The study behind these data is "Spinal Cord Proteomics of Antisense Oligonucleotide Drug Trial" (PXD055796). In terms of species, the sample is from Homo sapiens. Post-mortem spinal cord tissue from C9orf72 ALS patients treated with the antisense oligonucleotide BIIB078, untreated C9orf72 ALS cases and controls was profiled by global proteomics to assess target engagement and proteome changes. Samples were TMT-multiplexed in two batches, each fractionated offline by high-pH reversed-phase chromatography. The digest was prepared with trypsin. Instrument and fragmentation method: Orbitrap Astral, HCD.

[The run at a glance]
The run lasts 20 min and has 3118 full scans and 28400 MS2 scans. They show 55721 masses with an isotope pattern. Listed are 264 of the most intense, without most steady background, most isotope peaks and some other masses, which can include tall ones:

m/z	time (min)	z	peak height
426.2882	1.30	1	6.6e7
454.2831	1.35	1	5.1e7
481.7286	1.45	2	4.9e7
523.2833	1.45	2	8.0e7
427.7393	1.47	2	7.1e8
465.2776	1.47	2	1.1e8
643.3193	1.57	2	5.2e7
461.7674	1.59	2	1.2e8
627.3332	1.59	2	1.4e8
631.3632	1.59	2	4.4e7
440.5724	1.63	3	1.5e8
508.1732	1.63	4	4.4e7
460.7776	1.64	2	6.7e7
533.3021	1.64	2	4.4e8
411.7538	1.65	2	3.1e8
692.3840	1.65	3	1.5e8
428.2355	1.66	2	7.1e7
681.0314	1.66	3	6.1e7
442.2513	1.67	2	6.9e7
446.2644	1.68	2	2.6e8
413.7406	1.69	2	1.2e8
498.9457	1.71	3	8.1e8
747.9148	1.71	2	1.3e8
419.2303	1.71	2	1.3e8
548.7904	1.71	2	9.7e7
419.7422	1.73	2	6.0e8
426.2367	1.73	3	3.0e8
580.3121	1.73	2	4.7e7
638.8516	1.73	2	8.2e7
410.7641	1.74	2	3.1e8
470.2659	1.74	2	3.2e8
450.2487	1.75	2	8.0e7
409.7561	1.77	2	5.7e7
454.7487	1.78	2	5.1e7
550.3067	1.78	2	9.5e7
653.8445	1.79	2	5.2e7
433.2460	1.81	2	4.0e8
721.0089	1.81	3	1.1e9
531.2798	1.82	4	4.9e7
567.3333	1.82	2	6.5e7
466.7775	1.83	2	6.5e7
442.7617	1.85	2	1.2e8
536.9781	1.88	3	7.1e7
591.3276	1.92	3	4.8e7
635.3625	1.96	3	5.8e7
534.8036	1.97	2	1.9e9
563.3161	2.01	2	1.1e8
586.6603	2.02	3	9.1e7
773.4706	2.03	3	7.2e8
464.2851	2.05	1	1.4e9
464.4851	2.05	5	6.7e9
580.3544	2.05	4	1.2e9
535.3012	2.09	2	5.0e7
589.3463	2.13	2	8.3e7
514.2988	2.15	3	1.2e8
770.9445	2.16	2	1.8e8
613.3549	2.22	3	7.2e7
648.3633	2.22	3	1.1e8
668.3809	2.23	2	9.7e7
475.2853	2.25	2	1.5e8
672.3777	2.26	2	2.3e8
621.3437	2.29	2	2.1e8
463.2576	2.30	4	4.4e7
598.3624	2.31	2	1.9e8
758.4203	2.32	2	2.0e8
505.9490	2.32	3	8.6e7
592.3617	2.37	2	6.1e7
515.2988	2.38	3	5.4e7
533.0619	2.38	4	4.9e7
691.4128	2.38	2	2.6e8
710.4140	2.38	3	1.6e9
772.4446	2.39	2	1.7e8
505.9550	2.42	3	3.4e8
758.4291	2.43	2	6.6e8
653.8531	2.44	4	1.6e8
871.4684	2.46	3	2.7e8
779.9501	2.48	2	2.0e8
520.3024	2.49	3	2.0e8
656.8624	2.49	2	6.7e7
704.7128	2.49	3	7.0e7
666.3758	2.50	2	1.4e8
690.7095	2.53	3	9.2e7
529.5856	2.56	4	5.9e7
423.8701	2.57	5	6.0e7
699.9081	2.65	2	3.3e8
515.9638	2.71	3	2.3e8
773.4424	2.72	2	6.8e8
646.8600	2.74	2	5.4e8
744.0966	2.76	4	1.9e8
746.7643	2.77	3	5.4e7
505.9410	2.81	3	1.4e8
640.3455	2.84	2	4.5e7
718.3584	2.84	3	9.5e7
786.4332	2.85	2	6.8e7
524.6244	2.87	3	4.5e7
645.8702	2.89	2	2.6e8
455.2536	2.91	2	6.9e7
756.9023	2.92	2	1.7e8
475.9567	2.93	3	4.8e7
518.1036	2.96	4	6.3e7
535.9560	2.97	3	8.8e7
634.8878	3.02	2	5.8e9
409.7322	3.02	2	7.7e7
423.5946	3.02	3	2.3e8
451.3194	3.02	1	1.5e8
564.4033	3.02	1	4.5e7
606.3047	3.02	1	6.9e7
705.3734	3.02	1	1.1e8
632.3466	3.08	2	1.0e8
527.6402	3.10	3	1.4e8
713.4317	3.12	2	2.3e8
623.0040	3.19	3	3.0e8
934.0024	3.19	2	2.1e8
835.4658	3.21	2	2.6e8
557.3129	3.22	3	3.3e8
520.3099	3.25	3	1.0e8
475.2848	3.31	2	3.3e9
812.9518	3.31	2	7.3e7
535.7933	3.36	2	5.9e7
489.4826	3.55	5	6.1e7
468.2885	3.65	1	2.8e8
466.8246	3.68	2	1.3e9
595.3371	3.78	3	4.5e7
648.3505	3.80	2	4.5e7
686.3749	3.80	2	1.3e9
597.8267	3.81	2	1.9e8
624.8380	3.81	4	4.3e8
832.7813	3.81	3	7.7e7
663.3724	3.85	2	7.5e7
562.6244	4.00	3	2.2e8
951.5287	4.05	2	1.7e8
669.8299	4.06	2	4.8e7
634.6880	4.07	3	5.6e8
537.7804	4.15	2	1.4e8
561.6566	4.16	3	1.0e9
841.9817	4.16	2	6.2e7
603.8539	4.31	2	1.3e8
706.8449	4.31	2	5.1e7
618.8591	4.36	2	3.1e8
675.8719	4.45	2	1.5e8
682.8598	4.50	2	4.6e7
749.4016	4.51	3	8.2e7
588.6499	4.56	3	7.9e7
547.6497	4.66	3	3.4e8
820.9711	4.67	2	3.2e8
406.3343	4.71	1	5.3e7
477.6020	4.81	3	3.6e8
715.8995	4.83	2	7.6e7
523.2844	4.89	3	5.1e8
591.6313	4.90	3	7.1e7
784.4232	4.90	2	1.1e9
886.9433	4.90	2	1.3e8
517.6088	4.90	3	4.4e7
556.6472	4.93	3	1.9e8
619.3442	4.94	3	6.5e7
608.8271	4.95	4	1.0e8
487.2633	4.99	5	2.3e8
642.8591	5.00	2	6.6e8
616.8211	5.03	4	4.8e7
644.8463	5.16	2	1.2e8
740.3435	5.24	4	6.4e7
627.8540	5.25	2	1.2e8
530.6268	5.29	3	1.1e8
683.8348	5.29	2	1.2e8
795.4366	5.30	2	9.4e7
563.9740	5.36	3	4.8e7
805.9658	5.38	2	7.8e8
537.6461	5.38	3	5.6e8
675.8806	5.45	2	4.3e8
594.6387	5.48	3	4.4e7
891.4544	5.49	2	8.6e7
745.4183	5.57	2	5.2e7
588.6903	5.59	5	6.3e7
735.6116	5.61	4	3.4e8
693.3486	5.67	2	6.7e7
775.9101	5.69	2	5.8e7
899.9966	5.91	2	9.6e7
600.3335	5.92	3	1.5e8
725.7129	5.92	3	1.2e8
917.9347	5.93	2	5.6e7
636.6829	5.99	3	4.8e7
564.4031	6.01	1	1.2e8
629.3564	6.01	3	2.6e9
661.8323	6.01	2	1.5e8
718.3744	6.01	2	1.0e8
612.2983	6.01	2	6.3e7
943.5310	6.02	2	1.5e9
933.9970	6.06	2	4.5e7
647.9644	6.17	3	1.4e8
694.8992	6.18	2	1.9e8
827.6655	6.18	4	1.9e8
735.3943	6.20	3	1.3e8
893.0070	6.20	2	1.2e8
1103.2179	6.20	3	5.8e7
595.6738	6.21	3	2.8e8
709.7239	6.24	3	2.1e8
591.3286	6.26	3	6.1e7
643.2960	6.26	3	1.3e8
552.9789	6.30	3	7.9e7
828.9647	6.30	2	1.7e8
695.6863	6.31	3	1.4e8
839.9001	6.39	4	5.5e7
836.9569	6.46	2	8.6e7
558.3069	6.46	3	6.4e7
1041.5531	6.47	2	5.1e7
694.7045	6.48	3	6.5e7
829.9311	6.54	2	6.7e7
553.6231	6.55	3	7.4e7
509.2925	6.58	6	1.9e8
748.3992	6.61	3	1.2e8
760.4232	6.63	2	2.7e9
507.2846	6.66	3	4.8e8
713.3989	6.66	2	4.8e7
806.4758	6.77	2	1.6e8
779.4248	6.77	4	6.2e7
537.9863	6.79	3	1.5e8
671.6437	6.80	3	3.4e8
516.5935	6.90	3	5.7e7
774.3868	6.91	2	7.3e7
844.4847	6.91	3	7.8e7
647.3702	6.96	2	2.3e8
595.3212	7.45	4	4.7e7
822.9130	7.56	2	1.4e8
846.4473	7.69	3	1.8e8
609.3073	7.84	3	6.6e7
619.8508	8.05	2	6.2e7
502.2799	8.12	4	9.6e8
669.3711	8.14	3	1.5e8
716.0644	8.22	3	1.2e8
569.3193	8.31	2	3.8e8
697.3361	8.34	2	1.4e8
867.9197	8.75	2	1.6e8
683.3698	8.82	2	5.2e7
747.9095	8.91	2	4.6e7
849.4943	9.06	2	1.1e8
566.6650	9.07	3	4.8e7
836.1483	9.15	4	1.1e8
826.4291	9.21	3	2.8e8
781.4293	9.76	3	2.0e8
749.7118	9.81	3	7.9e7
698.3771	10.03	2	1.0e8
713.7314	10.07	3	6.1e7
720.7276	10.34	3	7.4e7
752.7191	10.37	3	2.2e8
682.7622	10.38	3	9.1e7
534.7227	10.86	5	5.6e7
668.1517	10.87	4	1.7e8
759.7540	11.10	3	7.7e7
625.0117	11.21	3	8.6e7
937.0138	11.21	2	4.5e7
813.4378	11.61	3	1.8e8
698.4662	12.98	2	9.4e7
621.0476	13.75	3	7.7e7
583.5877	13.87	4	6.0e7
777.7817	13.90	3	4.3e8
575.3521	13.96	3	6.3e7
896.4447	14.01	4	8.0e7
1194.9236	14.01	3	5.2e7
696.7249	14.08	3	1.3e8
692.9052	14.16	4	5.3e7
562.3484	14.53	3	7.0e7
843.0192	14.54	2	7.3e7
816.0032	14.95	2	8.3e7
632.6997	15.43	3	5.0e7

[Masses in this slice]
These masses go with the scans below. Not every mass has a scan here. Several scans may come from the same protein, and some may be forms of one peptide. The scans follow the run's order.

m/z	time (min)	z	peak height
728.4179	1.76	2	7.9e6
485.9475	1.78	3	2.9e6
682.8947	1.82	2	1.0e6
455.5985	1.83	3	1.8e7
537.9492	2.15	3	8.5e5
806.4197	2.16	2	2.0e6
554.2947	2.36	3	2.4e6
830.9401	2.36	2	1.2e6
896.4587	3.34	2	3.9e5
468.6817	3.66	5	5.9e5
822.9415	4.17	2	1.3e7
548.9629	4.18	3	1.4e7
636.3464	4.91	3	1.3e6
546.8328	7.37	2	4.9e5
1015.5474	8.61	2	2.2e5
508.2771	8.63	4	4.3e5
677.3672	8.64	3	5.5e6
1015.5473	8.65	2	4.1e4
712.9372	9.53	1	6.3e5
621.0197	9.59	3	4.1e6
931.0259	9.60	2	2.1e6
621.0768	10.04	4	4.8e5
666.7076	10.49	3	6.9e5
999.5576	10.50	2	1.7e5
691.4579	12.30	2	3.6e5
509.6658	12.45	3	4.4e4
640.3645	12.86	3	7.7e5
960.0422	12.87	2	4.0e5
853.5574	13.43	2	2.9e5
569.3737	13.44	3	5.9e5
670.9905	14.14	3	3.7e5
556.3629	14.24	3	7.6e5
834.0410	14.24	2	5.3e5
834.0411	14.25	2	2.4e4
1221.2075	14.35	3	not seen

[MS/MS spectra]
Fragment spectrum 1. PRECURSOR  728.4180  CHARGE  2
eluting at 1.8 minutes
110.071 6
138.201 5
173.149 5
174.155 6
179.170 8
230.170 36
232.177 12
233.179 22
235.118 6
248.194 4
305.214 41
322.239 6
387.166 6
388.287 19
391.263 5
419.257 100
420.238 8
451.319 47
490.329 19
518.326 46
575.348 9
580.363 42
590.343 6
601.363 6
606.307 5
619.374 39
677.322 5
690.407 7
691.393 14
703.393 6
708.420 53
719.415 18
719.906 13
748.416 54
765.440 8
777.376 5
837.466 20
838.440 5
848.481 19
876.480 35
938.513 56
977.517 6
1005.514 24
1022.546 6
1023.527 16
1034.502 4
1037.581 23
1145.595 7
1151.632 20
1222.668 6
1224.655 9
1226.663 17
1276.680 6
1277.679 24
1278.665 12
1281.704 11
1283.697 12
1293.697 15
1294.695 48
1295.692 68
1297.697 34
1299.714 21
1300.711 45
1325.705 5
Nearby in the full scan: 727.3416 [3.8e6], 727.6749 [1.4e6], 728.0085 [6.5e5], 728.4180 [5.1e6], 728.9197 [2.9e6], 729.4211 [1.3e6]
Top hit: (+304.21)-NVTEQEK(+304.21) (prob. 99%)
Source protein: Alpha-enolase (ENO1, P06733)
Explained peaks: 419.257 is b1, 938.513 is y5, 748.416 is b4, 708.420 is y3, 451.319 is y1, 518.326 is b2, 580.363 is y2, 305.214 is cleaved tag, 619.374 is b3, 876.480 is b5, 1005.514 is b6, 1037.581 is y6, 837.466 is y4, 490.329 is a2, 848.481 is a5, 719.415 is p-H2O²⁺, 691.393 is y3-NH3, 719.906 is p-NH3²⁺, 690.407 is y3-H2O, 977.517 is a6, 601.363 is b3-H2O, 391.263 is a1

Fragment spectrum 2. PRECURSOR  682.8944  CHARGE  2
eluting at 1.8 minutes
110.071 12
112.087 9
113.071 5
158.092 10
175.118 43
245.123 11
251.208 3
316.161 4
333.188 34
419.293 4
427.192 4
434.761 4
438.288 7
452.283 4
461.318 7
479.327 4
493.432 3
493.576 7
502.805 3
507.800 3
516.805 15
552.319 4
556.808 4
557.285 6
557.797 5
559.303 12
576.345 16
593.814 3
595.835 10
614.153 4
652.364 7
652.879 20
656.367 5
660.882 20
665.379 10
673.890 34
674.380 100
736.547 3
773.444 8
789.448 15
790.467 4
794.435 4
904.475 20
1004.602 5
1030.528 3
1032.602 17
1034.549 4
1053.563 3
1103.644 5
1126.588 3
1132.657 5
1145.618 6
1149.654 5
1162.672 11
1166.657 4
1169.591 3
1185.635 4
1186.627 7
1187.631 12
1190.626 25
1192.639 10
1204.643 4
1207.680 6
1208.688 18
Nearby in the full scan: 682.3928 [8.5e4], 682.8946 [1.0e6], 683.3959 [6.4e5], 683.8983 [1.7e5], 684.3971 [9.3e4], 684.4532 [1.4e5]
Top hit: (+304.21)-RDITLEASR (prob. 99%)
Source protein: Serine/threonine-protein phosphatase 2A 55 kDa regulatory subunit B alpha isoform (PPP2R2A, P63151)
Explained peaks: 674.380 is p-NH3²⁺, 175.118 is y1, 333.188 is y3, 673.890 is p-H2O²⁺, 904.475 is y8, 1032.602 is b6, 576.345 is b2, 516.805 is b6²⁺, 789.448 is y7, 245.123 is y2-NH3, 158.092 is y1-NH3, 595.835 is b8²⁺, 112.087 is imm. R-NH3, 773.444 is b4-NH3, 461.318 is b1, 1004.602 is a6, 1103.644 is b7, 316.161 is y3-NH3, 452.283 is b5²⁺, 552.319 is b7²⁺, 790.467 is b4, 507.800 is b6-H2O²⁺

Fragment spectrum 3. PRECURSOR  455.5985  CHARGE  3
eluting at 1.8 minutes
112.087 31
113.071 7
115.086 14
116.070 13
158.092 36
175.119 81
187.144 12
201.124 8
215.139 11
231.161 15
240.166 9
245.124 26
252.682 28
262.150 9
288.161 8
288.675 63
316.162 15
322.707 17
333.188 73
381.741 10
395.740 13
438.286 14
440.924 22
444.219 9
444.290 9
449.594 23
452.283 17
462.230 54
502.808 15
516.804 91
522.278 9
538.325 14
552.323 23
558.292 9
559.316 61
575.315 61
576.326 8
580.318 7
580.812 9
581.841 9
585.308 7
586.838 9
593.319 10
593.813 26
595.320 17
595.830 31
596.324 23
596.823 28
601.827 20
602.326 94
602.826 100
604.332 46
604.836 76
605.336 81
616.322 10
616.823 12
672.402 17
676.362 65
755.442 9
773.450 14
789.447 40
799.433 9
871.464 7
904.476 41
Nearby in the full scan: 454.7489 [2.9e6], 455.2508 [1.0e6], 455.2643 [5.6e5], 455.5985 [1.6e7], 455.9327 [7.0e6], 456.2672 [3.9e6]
Same neutral mass as scan 2, at another charge and at about the same time. The peaks in common include scan 2's b5²⁺, b6²⁺, b7²⁺, y1, y3, y7 and y8.
Top hit: (+304.21)-RDITLEASR (prob. 99%)
Source protein: Serine/threonine-protein phosphatase 2A 55 kDa regulatory subunit B alpha isoform (PPP2R2A, P63151)
Explained peaks: 516.804 is b6²⁺, 175.119 is y1, 333.188 is y3, 676.362 is y6, 288.675 is b2²⁺, 575.315 is y5, 559.316 is b2-NH3, 462.230 is y4, 904.476 is y8, 789.447 is y7, 158.092 is y1-NH3, 112.087 is imm. R-NH3, 245.124 is y2-NH3, 552.323 is b7²⁺, 449.594 is p-H2O³⁺, 452.283 is b5²⁺, 672.402 is b3-NH3, 316.162 is y3-NH3, 231.161 is b1²⁺, 773.450 is b4-NH3, 395.740 is b4²⁺, 187.144 is int. IT-CO, 215.139 is int. IT, 444.219 is y4-H2O, 558.292 is y5-NH3, 262.150 is y2, 586.838 is b8-H2O²⁺, 288.161 is y5²⁺

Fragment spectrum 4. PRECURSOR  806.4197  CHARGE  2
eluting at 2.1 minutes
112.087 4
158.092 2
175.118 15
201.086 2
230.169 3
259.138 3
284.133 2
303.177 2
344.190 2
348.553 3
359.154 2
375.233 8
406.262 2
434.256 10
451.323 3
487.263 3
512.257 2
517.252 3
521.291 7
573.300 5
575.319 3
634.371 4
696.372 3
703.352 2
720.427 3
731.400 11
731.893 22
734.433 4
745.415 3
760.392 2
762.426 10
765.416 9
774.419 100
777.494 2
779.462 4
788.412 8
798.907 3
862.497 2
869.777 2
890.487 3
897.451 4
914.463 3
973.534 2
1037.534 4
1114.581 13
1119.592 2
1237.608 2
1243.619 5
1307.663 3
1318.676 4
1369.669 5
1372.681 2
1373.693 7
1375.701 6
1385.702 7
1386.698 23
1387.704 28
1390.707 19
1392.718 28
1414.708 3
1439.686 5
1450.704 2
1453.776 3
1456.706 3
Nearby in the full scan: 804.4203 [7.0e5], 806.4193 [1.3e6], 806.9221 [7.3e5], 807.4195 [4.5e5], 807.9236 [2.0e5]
Top hit: (+304.21)-ESLQQM(+15.99)AEVTR (prob. 99%)
Source protein: Glucosidase 2 subunit beta (PRKCSH, P14314)
Explained peaks: 774.419 is p-CH4SO²⁺, 175.118 is y1, 1114.581 is y10-CH4SO, 762.426 is b4, 434.256 is b1, 375.233 is y3, 521.291 is b2, 734.433 is a4, 634.371 is b3, 112.087 is imm. R-NH3, 1037.534 is b6, 1318.676 is b9-H2O, 259.138 is y2-NH3, 575.319 is y5, 890.487 is b5, 745.415 is b4-NH3, 914.463 is y8-CH4SO, 1237.608 is b8, 158.092 is y1-NH3, 862.497 is a5, 406.262 is a1

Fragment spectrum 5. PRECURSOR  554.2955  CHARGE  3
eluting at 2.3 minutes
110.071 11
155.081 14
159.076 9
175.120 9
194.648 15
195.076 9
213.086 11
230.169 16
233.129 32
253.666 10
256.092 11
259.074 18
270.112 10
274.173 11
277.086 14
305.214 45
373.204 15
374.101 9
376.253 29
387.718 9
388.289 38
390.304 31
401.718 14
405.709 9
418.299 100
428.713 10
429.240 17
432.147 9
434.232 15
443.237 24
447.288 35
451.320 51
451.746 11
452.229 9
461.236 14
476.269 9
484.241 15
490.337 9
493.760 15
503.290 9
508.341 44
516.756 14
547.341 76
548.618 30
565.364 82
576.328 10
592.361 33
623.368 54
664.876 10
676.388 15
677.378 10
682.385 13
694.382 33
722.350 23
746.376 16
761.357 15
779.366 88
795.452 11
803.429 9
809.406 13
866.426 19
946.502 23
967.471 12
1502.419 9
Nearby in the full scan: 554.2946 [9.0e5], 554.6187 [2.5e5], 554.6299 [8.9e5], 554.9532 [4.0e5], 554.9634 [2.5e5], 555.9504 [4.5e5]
Top hit: (+304.21)-IEM(+15.99)DGTENK(+304.21) (prob. 99%)
Source protein: Alpha-enolase (ENO1, P06733)
Explained peaks: 418.299 is b1, 565.364 is y2, 547.341 is b2, 451.320 is y1, 305.214 is cleaved tag, 694.382 is b3, 390.304 is a1, 548.618 is p-NH3³⁺, 866.426 is b5, 809.406 is b4, 967.471 is b6, 795.452 is y4, 677.378 is y3-NH3

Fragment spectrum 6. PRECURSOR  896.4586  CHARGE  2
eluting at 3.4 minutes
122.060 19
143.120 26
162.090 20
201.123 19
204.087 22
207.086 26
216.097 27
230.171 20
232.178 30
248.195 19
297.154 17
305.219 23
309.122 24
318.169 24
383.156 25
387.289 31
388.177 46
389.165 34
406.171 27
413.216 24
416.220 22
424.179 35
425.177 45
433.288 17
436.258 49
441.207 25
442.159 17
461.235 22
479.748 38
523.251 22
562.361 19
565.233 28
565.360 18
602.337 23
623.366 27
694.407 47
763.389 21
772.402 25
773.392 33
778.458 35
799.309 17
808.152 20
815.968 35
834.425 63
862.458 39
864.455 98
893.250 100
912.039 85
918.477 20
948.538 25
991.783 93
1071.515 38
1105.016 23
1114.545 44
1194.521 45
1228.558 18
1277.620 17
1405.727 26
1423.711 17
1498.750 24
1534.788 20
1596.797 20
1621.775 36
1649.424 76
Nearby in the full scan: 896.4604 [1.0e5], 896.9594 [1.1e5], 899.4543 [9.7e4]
Top hit: (+304.21)-MIEM(+15.99)DGTENK(+304.21) (prob. 90%)
Source protein: Alpha-enolase (ENO1, P06733)
Explained peaks: 864.455 is p-CH4SO²⁺, 436.258 is b1, 694.407 is y3, 1114.545 is y7, 565.360 is y2

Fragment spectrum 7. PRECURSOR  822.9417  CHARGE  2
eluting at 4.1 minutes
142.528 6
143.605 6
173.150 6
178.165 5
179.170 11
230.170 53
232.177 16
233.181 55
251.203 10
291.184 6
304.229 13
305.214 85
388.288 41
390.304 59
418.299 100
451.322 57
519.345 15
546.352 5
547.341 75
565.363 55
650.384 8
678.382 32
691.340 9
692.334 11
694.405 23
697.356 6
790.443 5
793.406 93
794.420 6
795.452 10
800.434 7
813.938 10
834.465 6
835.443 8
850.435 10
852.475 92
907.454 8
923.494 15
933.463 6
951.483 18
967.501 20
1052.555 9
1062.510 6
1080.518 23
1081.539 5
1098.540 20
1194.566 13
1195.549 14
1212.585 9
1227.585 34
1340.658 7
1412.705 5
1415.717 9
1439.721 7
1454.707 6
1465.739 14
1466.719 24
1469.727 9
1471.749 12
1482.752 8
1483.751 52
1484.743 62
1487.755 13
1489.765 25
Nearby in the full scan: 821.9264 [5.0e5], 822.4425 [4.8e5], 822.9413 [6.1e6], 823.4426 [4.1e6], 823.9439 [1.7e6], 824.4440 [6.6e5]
Relative to scan 5, this peptide measures about 16.00 Da lighter. The peaks in common include that scan's b1, b2, y1, y2 and y4. Shifted by that mass: that scan's b3 to 678.382, b4 to 793.406, b5 to 850.435, b6 to 951.483.
Top hit: (+304.21)-IEMDGTENK(+304.21) (prob. 99%)
Source protein: Alpha-enolase (ENO1, P06733)
Explained peaks: 418.299 is b1, 793.406 is b4, 852.475 is y5, 305.214 is cleaved tag, 547.341 is b2, 390.304 is a1, 451.322 is y1, 565.363 is y2, 1227.585 is y8, 678.382 is b3, 1080.518 is b7, 694.405 is y3, 967.501 is y6, 1098.540 is y7, 951.483 is b6, 519.345 is a2, 1194.566 is b8, 850.435 is b5, 813.938 is p-H2O²⁺, 795.452 is y4, 650.384 is a3, 835.443 is y5-NH3, 834.465 is y5-H2O, 933.463 is b6-H2O, 1062.510 is b7-H2O

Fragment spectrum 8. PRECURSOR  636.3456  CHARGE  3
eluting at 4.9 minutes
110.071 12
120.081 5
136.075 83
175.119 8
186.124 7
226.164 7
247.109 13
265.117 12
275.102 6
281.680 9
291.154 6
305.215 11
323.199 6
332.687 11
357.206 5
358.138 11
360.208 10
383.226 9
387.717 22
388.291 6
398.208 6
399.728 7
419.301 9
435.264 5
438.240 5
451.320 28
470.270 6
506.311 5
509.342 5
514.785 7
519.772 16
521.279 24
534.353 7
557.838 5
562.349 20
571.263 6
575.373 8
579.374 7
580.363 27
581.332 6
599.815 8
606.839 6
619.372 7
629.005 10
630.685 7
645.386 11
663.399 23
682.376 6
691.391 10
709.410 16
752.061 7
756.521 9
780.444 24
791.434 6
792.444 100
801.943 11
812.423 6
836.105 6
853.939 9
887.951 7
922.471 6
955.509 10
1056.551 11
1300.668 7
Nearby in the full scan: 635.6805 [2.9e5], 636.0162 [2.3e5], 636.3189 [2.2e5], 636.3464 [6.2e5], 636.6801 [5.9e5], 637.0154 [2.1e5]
Top hit: (+304.21)-GSITEYTAAEEK(+304.21) (prob. 99%)
Source protein: BCL2/adenovirus E1B 19 kDa protein-interacting protein 2 (BNIP2, Q12982)
Explained peaks: 792.444 is b5, 136.075 is imm. Y, 451.320 is y1, 580.363 is y2, 780.444 is y4, 663.399 is b4, 562.349 is b3, 709.410 is y3, 247.109 is int. YT-H2O, 265.117 is int. YT, 645.386 is b4-H2O, 1056.551 is b7, 305.215 is cleaved tag, 691.391 is y3-H2O, 955.509 is b6, 281.680 is y2-H2O²⁺, 226.164 is y1²⁺, 534.353 is a3

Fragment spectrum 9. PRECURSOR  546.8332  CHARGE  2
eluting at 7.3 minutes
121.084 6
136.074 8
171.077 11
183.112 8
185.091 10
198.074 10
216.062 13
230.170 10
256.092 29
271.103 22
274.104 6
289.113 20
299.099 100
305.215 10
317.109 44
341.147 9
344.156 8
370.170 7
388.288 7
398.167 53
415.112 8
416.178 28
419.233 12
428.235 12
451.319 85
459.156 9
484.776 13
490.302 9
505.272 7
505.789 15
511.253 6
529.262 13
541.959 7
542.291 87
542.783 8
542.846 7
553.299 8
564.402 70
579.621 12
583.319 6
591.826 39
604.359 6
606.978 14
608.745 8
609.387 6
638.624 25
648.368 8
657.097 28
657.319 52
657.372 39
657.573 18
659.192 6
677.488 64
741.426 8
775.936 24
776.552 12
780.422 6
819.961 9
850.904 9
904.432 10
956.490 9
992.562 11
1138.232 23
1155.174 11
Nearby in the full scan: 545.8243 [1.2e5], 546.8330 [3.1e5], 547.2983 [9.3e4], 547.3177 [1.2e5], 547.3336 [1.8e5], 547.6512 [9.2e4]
Top hit: (+42.01)-ATSNLLK(+304.21) (prob. 55%); alternatively something unlisted (prob. 45%)
Source protein: Cullin-5 (CUL5, Q93034), if the peptide is right
Explained peaks: 451.319 is y1, 564.402 is y2, 677.488 is y3, 398.167 is b4-H2O, 416.178 is b4, 529.262 is b5, 305.215 is cleaved tag, 490.302 is y6²⁺, 511.253 is b5-H2O

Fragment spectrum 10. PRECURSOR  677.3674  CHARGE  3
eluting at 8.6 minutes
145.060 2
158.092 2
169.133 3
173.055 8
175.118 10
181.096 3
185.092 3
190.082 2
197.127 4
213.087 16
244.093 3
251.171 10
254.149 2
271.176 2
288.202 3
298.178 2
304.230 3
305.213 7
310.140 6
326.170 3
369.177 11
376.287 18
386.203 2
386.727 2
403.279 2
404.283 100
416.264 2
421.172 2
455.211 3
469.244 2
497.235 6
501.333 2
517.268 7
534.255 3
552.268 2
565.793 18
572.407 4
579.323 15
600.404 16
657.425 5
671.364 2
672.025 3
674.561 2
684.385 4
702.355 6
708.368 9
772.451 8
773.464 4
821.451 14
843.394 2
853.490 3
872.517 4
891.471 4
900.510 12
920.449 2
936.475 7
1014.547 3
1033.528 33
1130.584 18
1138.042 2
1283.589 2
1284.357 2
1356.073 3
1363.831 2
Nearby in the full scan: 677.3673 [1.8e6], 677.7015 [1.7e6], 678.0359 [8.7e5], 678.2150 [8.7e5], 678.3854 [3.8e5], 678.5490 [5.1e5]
Top hit: (+304.21)-VPVGDQPPDIEYQIR (prob. 99%)
Source protein: Dynamin-3 (DNM3, Q9UQ16)
Explained peaks: 404.283 is b1, 1033.528 is y8, 1130.584 is y9, 565.793 is y9²⁺, 376.287 is a1, 213.087 is int. PD, 600.404 is b3, 579.323 is y4, 821.451 is y6, 900.510 is b6, 369.177 is int. PVGD, 175.118 is y1, 708.368 is y5, 772.451 is b5, 173.055 is int. GD, 936.475 is y7, 305.213 is cleaved tag, 517.268 is y8²⁺, 497.235 is int. PVGDQ, 310.140 is int. PPD, 657.425 is b4, 872.517 is a6, 197.127 is int. PV, 572.407 is a3, 244.093 is int. DQ, 534.255 is int. IEYQ, 326.170 is int. PDI, 169.133 is int. PV-CO, 185.092 is int. PD-CO, 288.202 is y2, 455.211 is int. PDIE, 501.333 is b2, 254.149 is int. PVG, 158.092 is y1-NH3, 145.060 is int. GD-CO, 416.264 is y3, 421.172 is int. EYQ, 552.268 is int. PPDIE, 271.176 is y2-NH3, 671.364 is p-H2O³⁺

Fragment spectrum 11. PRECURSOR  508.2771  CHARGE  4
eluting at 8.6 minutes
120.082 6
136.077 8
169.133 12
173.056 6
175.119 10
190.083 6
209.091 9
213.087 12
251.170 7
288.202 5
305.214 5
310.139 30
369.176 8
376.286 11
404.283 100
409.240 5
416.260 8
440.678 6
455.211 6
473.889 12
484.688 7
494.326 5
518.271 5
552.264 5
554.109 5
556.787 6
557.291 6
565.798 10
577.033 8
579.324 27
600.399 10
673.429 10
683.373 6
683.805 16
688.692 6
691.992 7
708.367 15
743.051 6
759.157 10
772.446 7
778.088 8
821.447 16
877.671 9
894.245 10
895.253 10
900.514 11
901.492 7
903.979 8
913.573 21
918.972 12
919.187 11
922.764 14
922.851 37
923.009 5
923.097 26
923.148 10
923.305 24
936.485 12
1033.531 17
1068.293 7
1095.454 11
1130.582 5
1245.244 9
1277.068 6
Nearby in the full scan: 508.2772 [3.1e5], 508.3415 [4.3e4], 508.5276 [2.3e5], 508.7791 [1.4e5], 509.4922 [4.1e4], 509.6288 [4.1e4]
The same neutral mass as scan 10, at another charge and at about the same time. Shared peaks include that scan's y3, y4, y5, y6, y7, y8, y9 and y9²⁺.
Top hit: (+304.21)-VPVGDQPPDIEYQIR (prob. 99%)
Source protein: Dynamin-3 (DNM3, Q9UQ16)
Explained peaks: 404.283 is b1, 310.139 is int. PPD, 579.324 is y4, 1033.531 is y8, 821.447 is y6, 708.367 is y5, 936.485 is y7, 900.514 is b6, 376.286 is a1, 565.798 is y9²⁺, 175.119 is y1, 600.399 is b3, 136.077 is imm. Y, 369.176 is int. PVGD, 416.260 is y3, 772.446 is b5, 557.291 is y9-H2O²⁺ 13C, 556.787 is y9-H2O²⁺, 455.211 is int. PDIE, 305.214 is cleaved tag, 1130.582 is y9, 288.202 is y2, 552.264 is int. PPDIE

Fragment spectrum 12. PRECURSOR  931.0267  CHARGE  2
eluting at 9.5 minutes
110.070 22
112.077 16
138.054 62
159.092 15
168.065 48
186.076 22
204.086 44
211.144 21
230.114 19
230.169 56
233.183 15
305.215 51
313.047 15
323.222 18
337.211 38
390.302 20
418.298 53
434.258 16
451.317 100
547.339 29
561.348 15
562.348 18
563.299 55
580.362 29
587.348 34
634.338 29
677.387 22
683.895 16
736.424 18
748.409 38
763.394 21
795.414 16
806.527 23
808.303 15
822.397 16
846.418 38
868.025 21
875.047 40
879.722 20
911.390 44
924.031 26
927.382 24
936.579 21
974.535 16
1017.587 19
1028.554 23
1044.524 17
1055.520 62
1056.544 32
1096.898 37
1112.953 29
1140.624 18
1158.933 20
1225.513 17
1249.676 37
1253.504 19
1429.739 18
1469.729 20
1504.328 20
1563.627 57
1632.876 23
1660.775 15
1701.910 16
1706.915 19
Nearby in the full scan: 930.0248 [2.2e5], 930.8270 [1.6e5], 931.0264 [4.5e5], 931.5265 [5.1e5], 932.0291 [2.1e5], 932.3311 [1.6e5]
Top hit: (+304.21)-LEESYELIEK(+304.21) (prob. 99%)
Source protein: Phospholipid-transporting ATPase IA (ATP8A1, Q9Y2Q0)
Explained peaks: 451.317 is y1, 1055.520 is b6, 418.298 is b1, 305.215 is cleaved tag, 547.339 is b2, 580.362 is y2, 806.527 is y4, 390.302 is a1, 562.348 is y2-H2O

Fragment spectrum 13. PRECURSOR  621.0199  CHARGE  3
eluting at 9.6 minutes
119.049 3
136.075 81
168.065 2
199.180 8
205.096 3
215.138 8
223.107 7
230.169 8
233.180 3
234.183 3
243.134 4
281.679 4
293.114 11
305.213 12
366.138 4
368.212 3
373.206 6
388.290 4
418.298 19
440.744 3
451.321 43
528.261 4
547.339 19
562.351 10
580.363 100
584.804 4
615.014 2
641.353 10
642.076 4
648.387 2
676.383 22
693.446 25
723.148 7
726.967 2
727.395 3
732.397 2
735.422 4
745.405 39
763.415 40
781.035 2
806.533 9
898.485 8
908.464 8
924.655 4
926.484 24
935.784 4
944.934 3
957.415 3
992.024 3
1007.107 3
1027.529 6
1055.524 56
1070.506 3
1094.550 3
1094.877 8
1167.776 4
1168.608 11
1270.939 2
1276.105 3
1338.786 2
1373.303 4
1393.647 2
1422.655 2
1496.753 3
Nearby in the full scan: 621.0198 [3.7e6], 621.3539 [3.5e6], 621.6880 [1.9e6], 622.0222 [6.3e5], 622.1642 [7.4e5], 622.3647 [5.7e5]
The same neutral mass as scan 12, at another charge and at about the same time. Recurring here: scan 12's b1, b2, b6, y1, y2 and y4.
Top hit: (+304.21)-LEESYELIEK(+304.21) (prob. 99%)
Source protein: Phospholipid-transporting ATPase IA (ATP8A1, Q9Y2Q0)
Explained peaks: 580.363 is y2, 136.075 is imm. Y, 1055.524 is b6, 451.321 is y1, 763.415 is b4, 745.405 is b4-H2O, 693.446 is y3, 926.484 is b5, 676.383 is b3, 547.339 is b2, 418.298 is b1, 305.213 is cleaved tag, 1168.608 is b7, 293.114 is int. YE, 562.351 is y2-H2O, 806.533 is y4, 898.485 is a5, 908.464 is b5-H2O, 215.138 is int. EL-CO, 1027.529 is a6, 281.679 is y2-H2O²⁺, 735.422 is a4, 243.134 is int. EL, 648.387 is a3, 615.014 is p-H2O³⁺

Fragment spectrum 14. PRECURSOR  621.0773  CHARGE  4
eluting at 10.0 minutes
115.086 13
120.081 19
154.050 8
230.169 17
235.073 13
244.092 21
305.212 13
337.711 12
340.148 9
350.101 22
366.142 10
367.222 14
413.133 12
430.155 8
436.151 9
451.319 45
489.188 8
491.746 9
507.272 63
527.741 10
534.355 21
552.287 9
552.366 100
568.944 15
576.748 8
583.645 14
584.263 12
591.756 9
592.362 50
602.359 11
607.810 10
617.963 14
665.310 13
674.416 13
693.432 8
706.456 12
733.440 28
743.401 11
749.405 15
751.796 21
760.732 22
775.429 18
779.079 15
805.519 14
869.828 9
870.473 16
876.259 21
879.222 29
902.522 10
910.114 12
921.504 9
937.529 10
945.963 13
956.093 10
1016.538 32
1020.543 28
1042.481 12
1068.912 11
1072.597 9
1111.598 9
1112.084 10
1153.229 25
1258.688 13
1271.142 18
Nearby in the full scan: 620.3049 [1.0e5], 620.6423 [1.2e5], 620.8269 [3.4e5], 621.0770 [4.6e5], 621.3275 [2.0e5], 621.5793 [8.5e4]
Top hit: none found

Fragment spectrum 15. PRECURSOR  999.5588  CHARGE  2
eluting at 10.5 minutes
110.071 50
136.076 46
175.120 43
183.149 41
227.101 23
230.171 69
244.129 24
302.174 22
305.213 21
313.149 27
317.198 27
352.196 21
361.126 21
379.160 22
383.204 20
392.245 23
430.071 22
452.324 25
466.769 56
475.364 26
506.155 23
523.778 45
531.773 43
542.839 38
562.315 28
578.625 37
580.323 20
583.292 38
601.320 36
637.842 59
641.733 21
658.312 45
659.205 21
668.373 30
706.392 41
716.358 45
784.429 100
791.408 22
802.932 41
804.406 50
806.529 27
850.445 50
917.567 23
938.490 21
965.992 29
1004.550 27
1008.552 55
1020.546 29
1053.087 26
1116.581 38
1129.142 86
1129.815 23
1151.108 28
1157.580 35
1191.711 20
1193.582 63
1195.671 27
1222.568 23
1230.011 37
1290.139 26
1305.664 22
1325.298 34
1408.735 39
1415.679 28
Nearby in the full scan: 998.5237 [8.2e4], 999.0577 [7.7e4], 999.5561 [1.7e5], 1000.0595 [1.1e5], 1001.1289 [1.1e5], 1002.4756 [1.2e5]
Top hit: (+304.21)-QELEQMEIELK(+304.21) (prob. 90%)
Source protein: Girdin (CCDC88A, Q3V6T2)
Explained peaks: 562.315 is b2, 806.529 is y4, 917.567 is y5-H2O, 1305.664 is b8, 305.213 is cleaved tag

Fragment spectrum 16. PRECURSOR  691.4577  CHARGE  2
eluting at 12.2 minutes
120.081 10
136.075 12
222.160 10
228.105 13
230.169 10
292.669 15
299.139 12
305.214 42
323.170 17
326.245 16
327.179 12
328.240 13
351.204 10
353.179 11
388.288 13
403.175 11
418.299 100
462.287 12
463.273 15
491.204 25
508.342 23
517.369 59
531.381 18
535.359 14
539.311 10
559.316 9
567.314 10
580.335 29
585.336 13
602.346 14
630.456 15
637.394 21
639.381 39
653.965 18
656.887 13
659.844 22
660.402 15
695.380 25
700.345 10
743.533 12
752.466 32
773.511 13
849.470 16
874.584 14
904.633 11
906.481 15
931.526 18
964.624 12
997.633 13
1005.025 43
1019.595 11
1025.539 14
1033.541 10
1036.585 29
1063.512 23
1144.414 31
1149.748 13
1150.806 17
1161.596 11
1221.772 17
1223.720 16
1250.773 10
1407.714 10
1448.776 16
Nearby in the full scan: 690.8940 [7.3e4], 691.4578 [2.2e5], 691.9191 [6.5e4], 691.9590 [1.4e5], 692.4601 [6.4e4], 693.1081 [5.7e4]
Top hit: (+304.21)-LVLLMGK(+304.21) (prob. 95%)
Source protein: Profilin-1 (PFN1, P07737)
Explained peaks: 418.299 is b1, 517.369 is b2, 305.214 is cleaved tag, 639.381 is y3, 752.466 is y4, 508.342 is y2, 326.245 is int. VLL, 630.456 is b3, 874.584 is b5, 964.624 is y6, 743.533 is b4

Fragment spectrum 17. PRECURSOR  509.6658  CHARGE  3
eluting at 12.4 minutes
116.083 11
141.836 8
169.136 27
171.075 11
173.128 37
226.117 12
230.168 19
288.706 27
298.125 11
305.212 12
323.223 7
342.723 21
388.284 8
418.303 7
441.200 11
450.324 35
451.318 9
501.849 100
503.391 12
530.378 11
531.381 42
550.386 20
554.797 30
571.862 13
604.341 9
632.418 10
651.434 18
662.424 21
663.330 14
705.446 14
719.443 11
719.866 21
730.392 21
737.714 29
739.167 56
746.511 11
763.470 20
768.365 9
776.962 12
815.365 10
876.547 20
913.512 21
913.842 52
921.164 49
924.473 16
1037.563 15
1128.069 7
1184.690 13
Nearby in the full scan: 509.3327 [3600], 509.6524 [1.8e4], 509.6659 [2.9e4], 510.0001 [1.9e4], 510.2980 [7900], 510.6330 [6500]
Top hit: (+304.21)-ILMTLTVK(+304.21) (prob. 99%)
Source protein: 1-phosphatidylinositol 4,5-bisphosphate phosphodiesterase gamma-2 (PLCG2, P16885)
Explained peaks: 531.381 is b2, 662.424 is b3, 550.386 is y2, 763.470 is b4, 876.547 is b5, 651.434 is y3, 305.212 is cleaved tag, 503.391 is a2, 746.511 is y4-H2O, 451.318 is y1, 418.303 is b1

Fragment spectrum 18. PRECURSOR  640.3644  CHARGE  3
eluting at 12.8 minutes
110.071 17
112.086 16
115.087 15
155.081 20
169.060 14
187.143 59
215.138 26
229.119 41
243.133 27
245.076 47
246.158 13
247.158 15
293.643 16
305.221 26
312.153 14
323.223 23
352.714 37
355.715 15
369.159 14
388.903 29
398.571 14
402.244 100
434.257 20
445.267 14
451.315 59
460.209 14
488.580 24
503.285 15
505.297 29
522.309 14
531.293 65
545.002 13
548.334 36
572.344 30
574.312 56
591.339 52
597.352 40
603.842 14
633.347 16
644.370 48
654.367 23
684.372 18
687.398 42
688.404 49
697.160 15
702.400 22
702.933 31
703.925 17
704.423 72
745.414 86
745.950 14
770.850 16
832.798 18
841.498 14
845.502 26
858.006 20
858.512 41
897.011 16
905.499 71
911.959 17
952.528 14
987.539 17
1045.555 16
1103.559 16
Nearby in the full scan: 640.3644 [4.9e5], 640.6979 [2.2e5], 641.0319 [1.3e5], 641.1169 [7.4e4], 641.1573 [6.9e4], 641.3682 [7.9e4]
Top hit: (+304.21)-ER(+0.98)LLDELTLEGVAR (prob. 90%)
Source protein: NAD-dependent protein deacetylase sirtuin-2 (SIRT2, Q8IXJ6)
Explained peaks: 402.244 is y4, 745.414 is y7, 704.423 is b3, 531.293 is y5, 574.312 is b2-NH3, 591.339 is b2, 644.370 is y6, 687.398 is b3-NH3, 858.512 is y8, 352.714 is b3²⁺, 434.257 is b1, 987.539 is y9, 112.086 is imm. R-NH3, 246.158 is y2

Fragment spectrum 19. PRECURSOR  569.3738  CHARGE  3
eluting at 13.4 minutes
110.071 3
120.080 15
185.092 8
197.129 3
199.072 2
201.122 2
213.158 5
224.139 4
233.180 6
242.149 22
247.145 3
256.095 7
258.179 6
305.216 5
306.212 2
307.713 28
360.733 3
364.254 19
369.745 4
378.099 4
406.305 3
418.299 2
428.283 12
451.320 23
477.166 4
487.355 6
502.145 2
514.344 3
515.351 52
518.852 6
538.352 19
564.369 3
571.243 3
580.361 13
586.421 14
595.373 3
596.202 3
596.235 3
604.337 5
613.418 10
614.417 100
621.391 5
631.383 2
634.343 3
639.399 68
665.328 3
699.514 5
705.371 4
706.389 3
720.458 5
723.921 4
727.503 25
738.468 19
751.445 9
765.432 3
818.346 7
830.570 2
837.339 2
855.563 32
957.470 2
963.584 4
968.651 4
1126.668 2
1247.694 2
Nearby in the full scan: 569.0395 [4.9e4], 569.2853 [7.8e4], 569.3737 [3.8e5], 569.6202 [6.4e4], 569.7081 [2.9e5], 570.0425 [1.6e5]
Top hit: (+304.21)-PLVLQLVTSK(+304.21) (prob. 99%)
Source protein: Dynamin-3 (DNM3, Q9UQ16)
Explained peaks: 614.417 is b3, 639.399 is y3, 515.351 is b2, 855.563 is b5, 727.503 is b4, 451.320 is y1, 242.149 is int. LQ, 538.352 is y2, 738.468 is y4, 586.421 is a3, 487.355 is a2, 305.216 is cleaved tag, 621.391 is y3-H2O, 213.158 is int. LV, 720.458 is y4-H2O, 968.651 is b6, 360.733 is y4-H2O²⁺, 201.122 is int. VT

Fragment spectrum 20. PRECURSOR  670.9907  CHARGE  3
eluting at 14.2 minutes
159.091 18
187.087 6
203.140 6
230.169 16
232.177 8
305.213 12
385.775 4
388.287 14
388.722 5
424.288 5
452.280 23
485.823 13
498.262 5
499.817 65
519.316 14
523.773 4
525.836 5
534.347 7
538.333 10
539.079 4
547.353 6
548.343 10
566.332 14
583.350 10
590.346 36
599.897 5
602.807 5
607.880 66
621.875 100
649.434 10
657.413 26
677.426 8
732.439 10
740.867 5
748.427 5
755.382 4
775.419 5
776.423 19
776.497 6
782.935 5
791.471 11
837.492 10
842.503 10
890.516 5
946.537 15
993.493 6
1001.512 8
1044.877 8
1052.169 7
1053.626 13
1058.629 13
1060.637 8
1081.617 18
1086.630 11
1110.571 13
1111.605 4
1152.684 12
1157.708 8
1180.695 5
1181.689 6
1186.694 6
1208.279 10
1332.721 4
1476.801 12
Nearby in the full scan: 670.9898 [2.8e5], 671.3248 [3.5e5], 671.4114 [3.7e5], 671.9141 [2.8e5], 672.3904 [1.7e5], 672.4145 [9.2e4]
Top hit: (+304.21)-DVAWLGEC(+57.02)DQGC(+57.02)LAL (prob. 75%); alternatively something unlisted (prob. 25%)
Source protein: NAD-dependent protein deacetylase sirtuin-2 (SIRT2, Q8IXJ6), if the peptide is right
Explained peaks: 590.346 is b3, 776.423 is b4, 159.091 is imm. W, 946.537 is b6, 519.316 is b2, 203.140 is y2

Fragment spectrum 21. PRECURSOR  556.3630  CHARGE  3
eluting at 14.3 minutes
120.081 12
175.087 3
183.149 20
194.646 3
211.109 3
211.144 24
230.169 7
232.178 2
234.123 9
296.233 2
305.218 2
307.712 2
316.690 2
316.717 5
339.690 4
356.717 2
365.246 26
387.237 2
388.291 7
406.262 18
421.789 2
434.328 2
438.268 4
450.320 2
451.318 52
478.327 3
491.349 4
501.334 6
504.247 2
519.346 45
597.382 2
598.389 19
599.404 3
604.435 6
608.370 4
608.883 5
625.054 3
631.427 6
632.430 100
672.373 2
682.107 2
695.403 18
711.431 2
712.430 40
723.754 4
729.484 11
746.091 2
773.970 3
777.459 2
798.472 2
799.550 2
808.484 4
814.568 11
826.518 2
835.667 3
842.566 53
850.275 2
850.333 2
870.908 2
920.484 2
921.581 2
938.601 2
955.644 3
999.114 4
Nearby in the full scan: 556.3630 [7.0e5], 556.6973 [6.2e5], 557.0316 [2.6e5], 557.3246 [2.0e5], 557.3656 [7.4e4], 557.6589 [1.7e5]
Top hit: (+304.21)-TILPLINFK(+304.21) (prob. 99%)
Source protein: 1-phosphatidylinositol 4,5-bisphosphate phosphodiesterase gamma-2 (PLCG2, P16885)
Explained peaks: 632.430 is b3, 842.566 is b5, 451.318 is y1, 519.346 is b2, 712.430 is y3, 211.144 is int. LP, 183.149 is int. LP-CO, 598.389 is y2, 695.403 is y3-NH3, 406.262 is b1, 120.081 is imm. F, 814.568 is a5, 729.484 is b4, 604.435 is a3, 501.334 is b2-H2O, 491.349 is a2, 808.484 is y4-NH3, 438.268 is int. PLIN, 955.644 is b6, 356.717 is y3²⁺, 938.601 is y5, 921.581 is y5-NH3

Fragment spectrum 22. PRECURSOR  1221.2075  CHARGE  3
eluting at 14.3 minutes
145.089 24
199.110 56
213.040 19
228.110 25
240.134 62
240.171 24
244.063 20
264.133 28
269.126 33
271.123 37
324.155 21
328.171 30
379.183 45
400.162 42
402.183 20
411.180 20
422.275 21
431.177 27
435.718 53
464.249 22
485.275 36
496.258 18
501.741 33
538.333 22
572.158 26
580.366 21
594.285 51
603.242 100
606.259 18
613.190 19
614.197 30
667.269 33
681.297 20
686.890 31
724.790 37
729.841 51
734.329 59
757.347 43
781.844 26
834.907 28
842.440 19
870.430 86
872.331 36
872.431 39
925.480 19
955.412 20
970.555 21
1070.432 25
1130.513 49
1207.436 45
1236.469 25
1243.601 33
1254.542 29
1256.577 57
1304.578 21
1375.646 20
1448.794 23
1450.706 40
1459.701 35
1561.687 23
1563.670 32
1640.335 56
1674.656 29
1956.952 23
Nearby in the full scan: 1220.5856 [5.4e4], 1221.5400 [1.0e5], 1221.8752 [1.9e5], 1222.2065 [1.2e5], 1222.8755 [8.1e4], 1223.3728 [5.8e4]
Top hit: (+304.21)-C(+57.02)EYLMELMTPAAC(+57.02)PEPPPEAPTEDDHDEL (prob. 90%)
Source protein: Glucosidase 2 subunit beta (PRKCSH, P14314)
Explained peaks: 870.430 is b4, 594.285 is b2, 1130.513 is b6, 757.347 is b3, 872.331 is y7, 1243.601 is b7, 1070.432 is y9, 842.440 is a4

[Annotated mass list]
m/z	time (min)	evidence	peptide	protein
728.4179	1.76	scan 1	(+304.21)-NVTEQEK(+304.21)	ENO1
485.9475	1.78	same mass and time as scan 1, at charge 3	(+304.21)-NVTEQEK(+304.21)	ENO1
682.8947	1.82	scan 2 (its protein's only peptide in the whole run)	(+304.21)-RDITLEASR	PPP2R2A (rests on one peptide)
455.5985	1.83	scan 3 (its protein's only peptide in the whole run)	(+304.21)-RDITLEASR	PPP2R2A (rests on one peptide)
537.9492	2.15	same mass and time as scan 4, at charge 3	(+304.21)-ESLQQM(+15.99)AEVTR	PRKCSH
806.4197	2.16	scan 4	(+304.21)-ESLQQM(+15.99)AEVTR	PRKCSH
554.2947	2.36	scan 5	(+304.21)-IEM(+15.99)DGTENK(+304.21)	ENO1
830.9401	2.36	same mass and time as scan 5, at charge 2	(+304.21)-IEM(+15.99)DGTENK(+304.21)	ENO1
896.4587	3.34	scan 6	(+304.21)-MIEM(+15.99)DGTENK(+304.21)	ENO1
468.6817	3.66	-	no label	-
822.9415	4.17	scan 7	(+304.21)-IEMDGTENK(+304.21)	ENO1
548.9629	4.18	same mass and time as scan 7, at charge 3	(+304.21)-IEMDGTENK(+304.21)	ENO1
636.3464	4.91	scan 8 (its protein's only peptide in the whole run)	(+304.21)-GSITEYTAAEEK(+304.21)	BNIP2 (rests on one peptide)
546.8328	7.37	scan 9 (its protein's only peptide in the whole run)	(+42.01)-ATSNLLK(+304.21) (uncertain)	CUL5, if the peptide is right (rests on one peptide)
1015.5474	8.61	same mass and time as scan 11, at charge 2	(+304.21)-VPVGDQPPDIEYQIR	DNM3
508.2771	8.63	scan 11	(+304.21)-VPVGDQPPDIEYQIR	DNM3
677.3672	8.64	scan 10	(+304.21)-VPVGDQPPDIEYQIR	DNM3
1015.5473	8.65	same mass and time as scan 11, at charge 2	(+304.21)-VPVGDQPPDIEYQIR	DNM3
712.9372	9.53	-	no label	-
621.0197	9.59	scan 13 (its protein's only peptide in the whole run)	(+304.21)-LEESYELIEK(+304.21)	ATP8A1 (rests on one peptide)
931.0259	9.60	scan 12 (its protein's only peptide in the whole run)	(+304.21)-LEESYELIEK(+304.21)	ATP8A1 (rests on one peptide)
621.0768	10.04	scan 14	no label	-
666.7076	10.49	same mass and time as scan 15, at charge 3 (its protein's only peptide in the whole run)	(+304.21)-QELEQMEIELK(+304.21)	CCDC88A (rests on one peptide)
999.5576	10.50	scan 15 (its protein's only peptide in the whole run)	(+304.21)-QELEQMEIELK(+304.21)	CCDC88A (rests on one peptide)
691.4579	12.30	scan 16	(+304.21)-LVLLMGK(+304.21)	PFN1
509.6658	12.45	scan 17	(+304.21)-ILMTLTVK(+304.21)	PLCG2
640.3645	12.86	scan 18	(+304.21)-ER(+0.98)LLDELTLEGVAR	SIRT2
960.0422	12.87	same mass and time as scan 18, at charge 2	(+304.21)-ER(+0.98)LLDELTLEGVAR	SIRT2
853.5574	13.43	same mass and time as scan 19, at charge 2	(+304.21)-PLVLQLVTSK(+304.21)	DNM3
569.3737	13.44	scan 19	(+304.21)-PLVLQLVTSK(+304.21)	DNM3
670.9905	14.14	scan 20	(+304.21)-DVAWLGEC(+57.02)DQGC(+57.02)LAL (uncertain)	SIRT2, if the peptide is right
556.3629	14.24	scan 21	(+304.21)-TILPLINFK(+304.21)	PLCG2
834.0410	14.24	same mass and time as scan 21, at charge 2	(+304.21)-TILPLINFK(+304.21)	PLCG2
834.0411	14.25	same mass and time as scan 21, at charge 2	(+304.21)-TILPLINFK(+304.21)	PLCG2
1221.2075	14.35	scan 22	(+304.21)-C(+57.02)EYLMELMTPAAC(+57.02)PEPPPEAPTEDDHDEL	PRKCSH

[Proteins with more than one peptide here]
- Scans 1, 5, 6 and 7: 3 peptides of Alpha-enolase (ENO1, P06733). These scans cover residues 83-89 and 94-103 of its 434 residues.
- Scans 4 and 22: 2 peptides of Glucosidase 2 subunit beta (PRKCSH, P14314). These scans cover residues 125-135 and 500-528 of its 528 residues.
- Scans 10, 11 and 19: 2 peptides of Dynamin-3 (DNM3, Q9UQ16). These scans cover residues 68-77 and 143-157 of its 869 residues.
- Scans 17 and 21: 2 peptides of 1-phosphatidylinositol 4,5-bisphosphate phosphodiesterase gamma-2 (PLCG2, P16885). These scans cover residues 168-176 and 1059-1066 of its 1265 residues.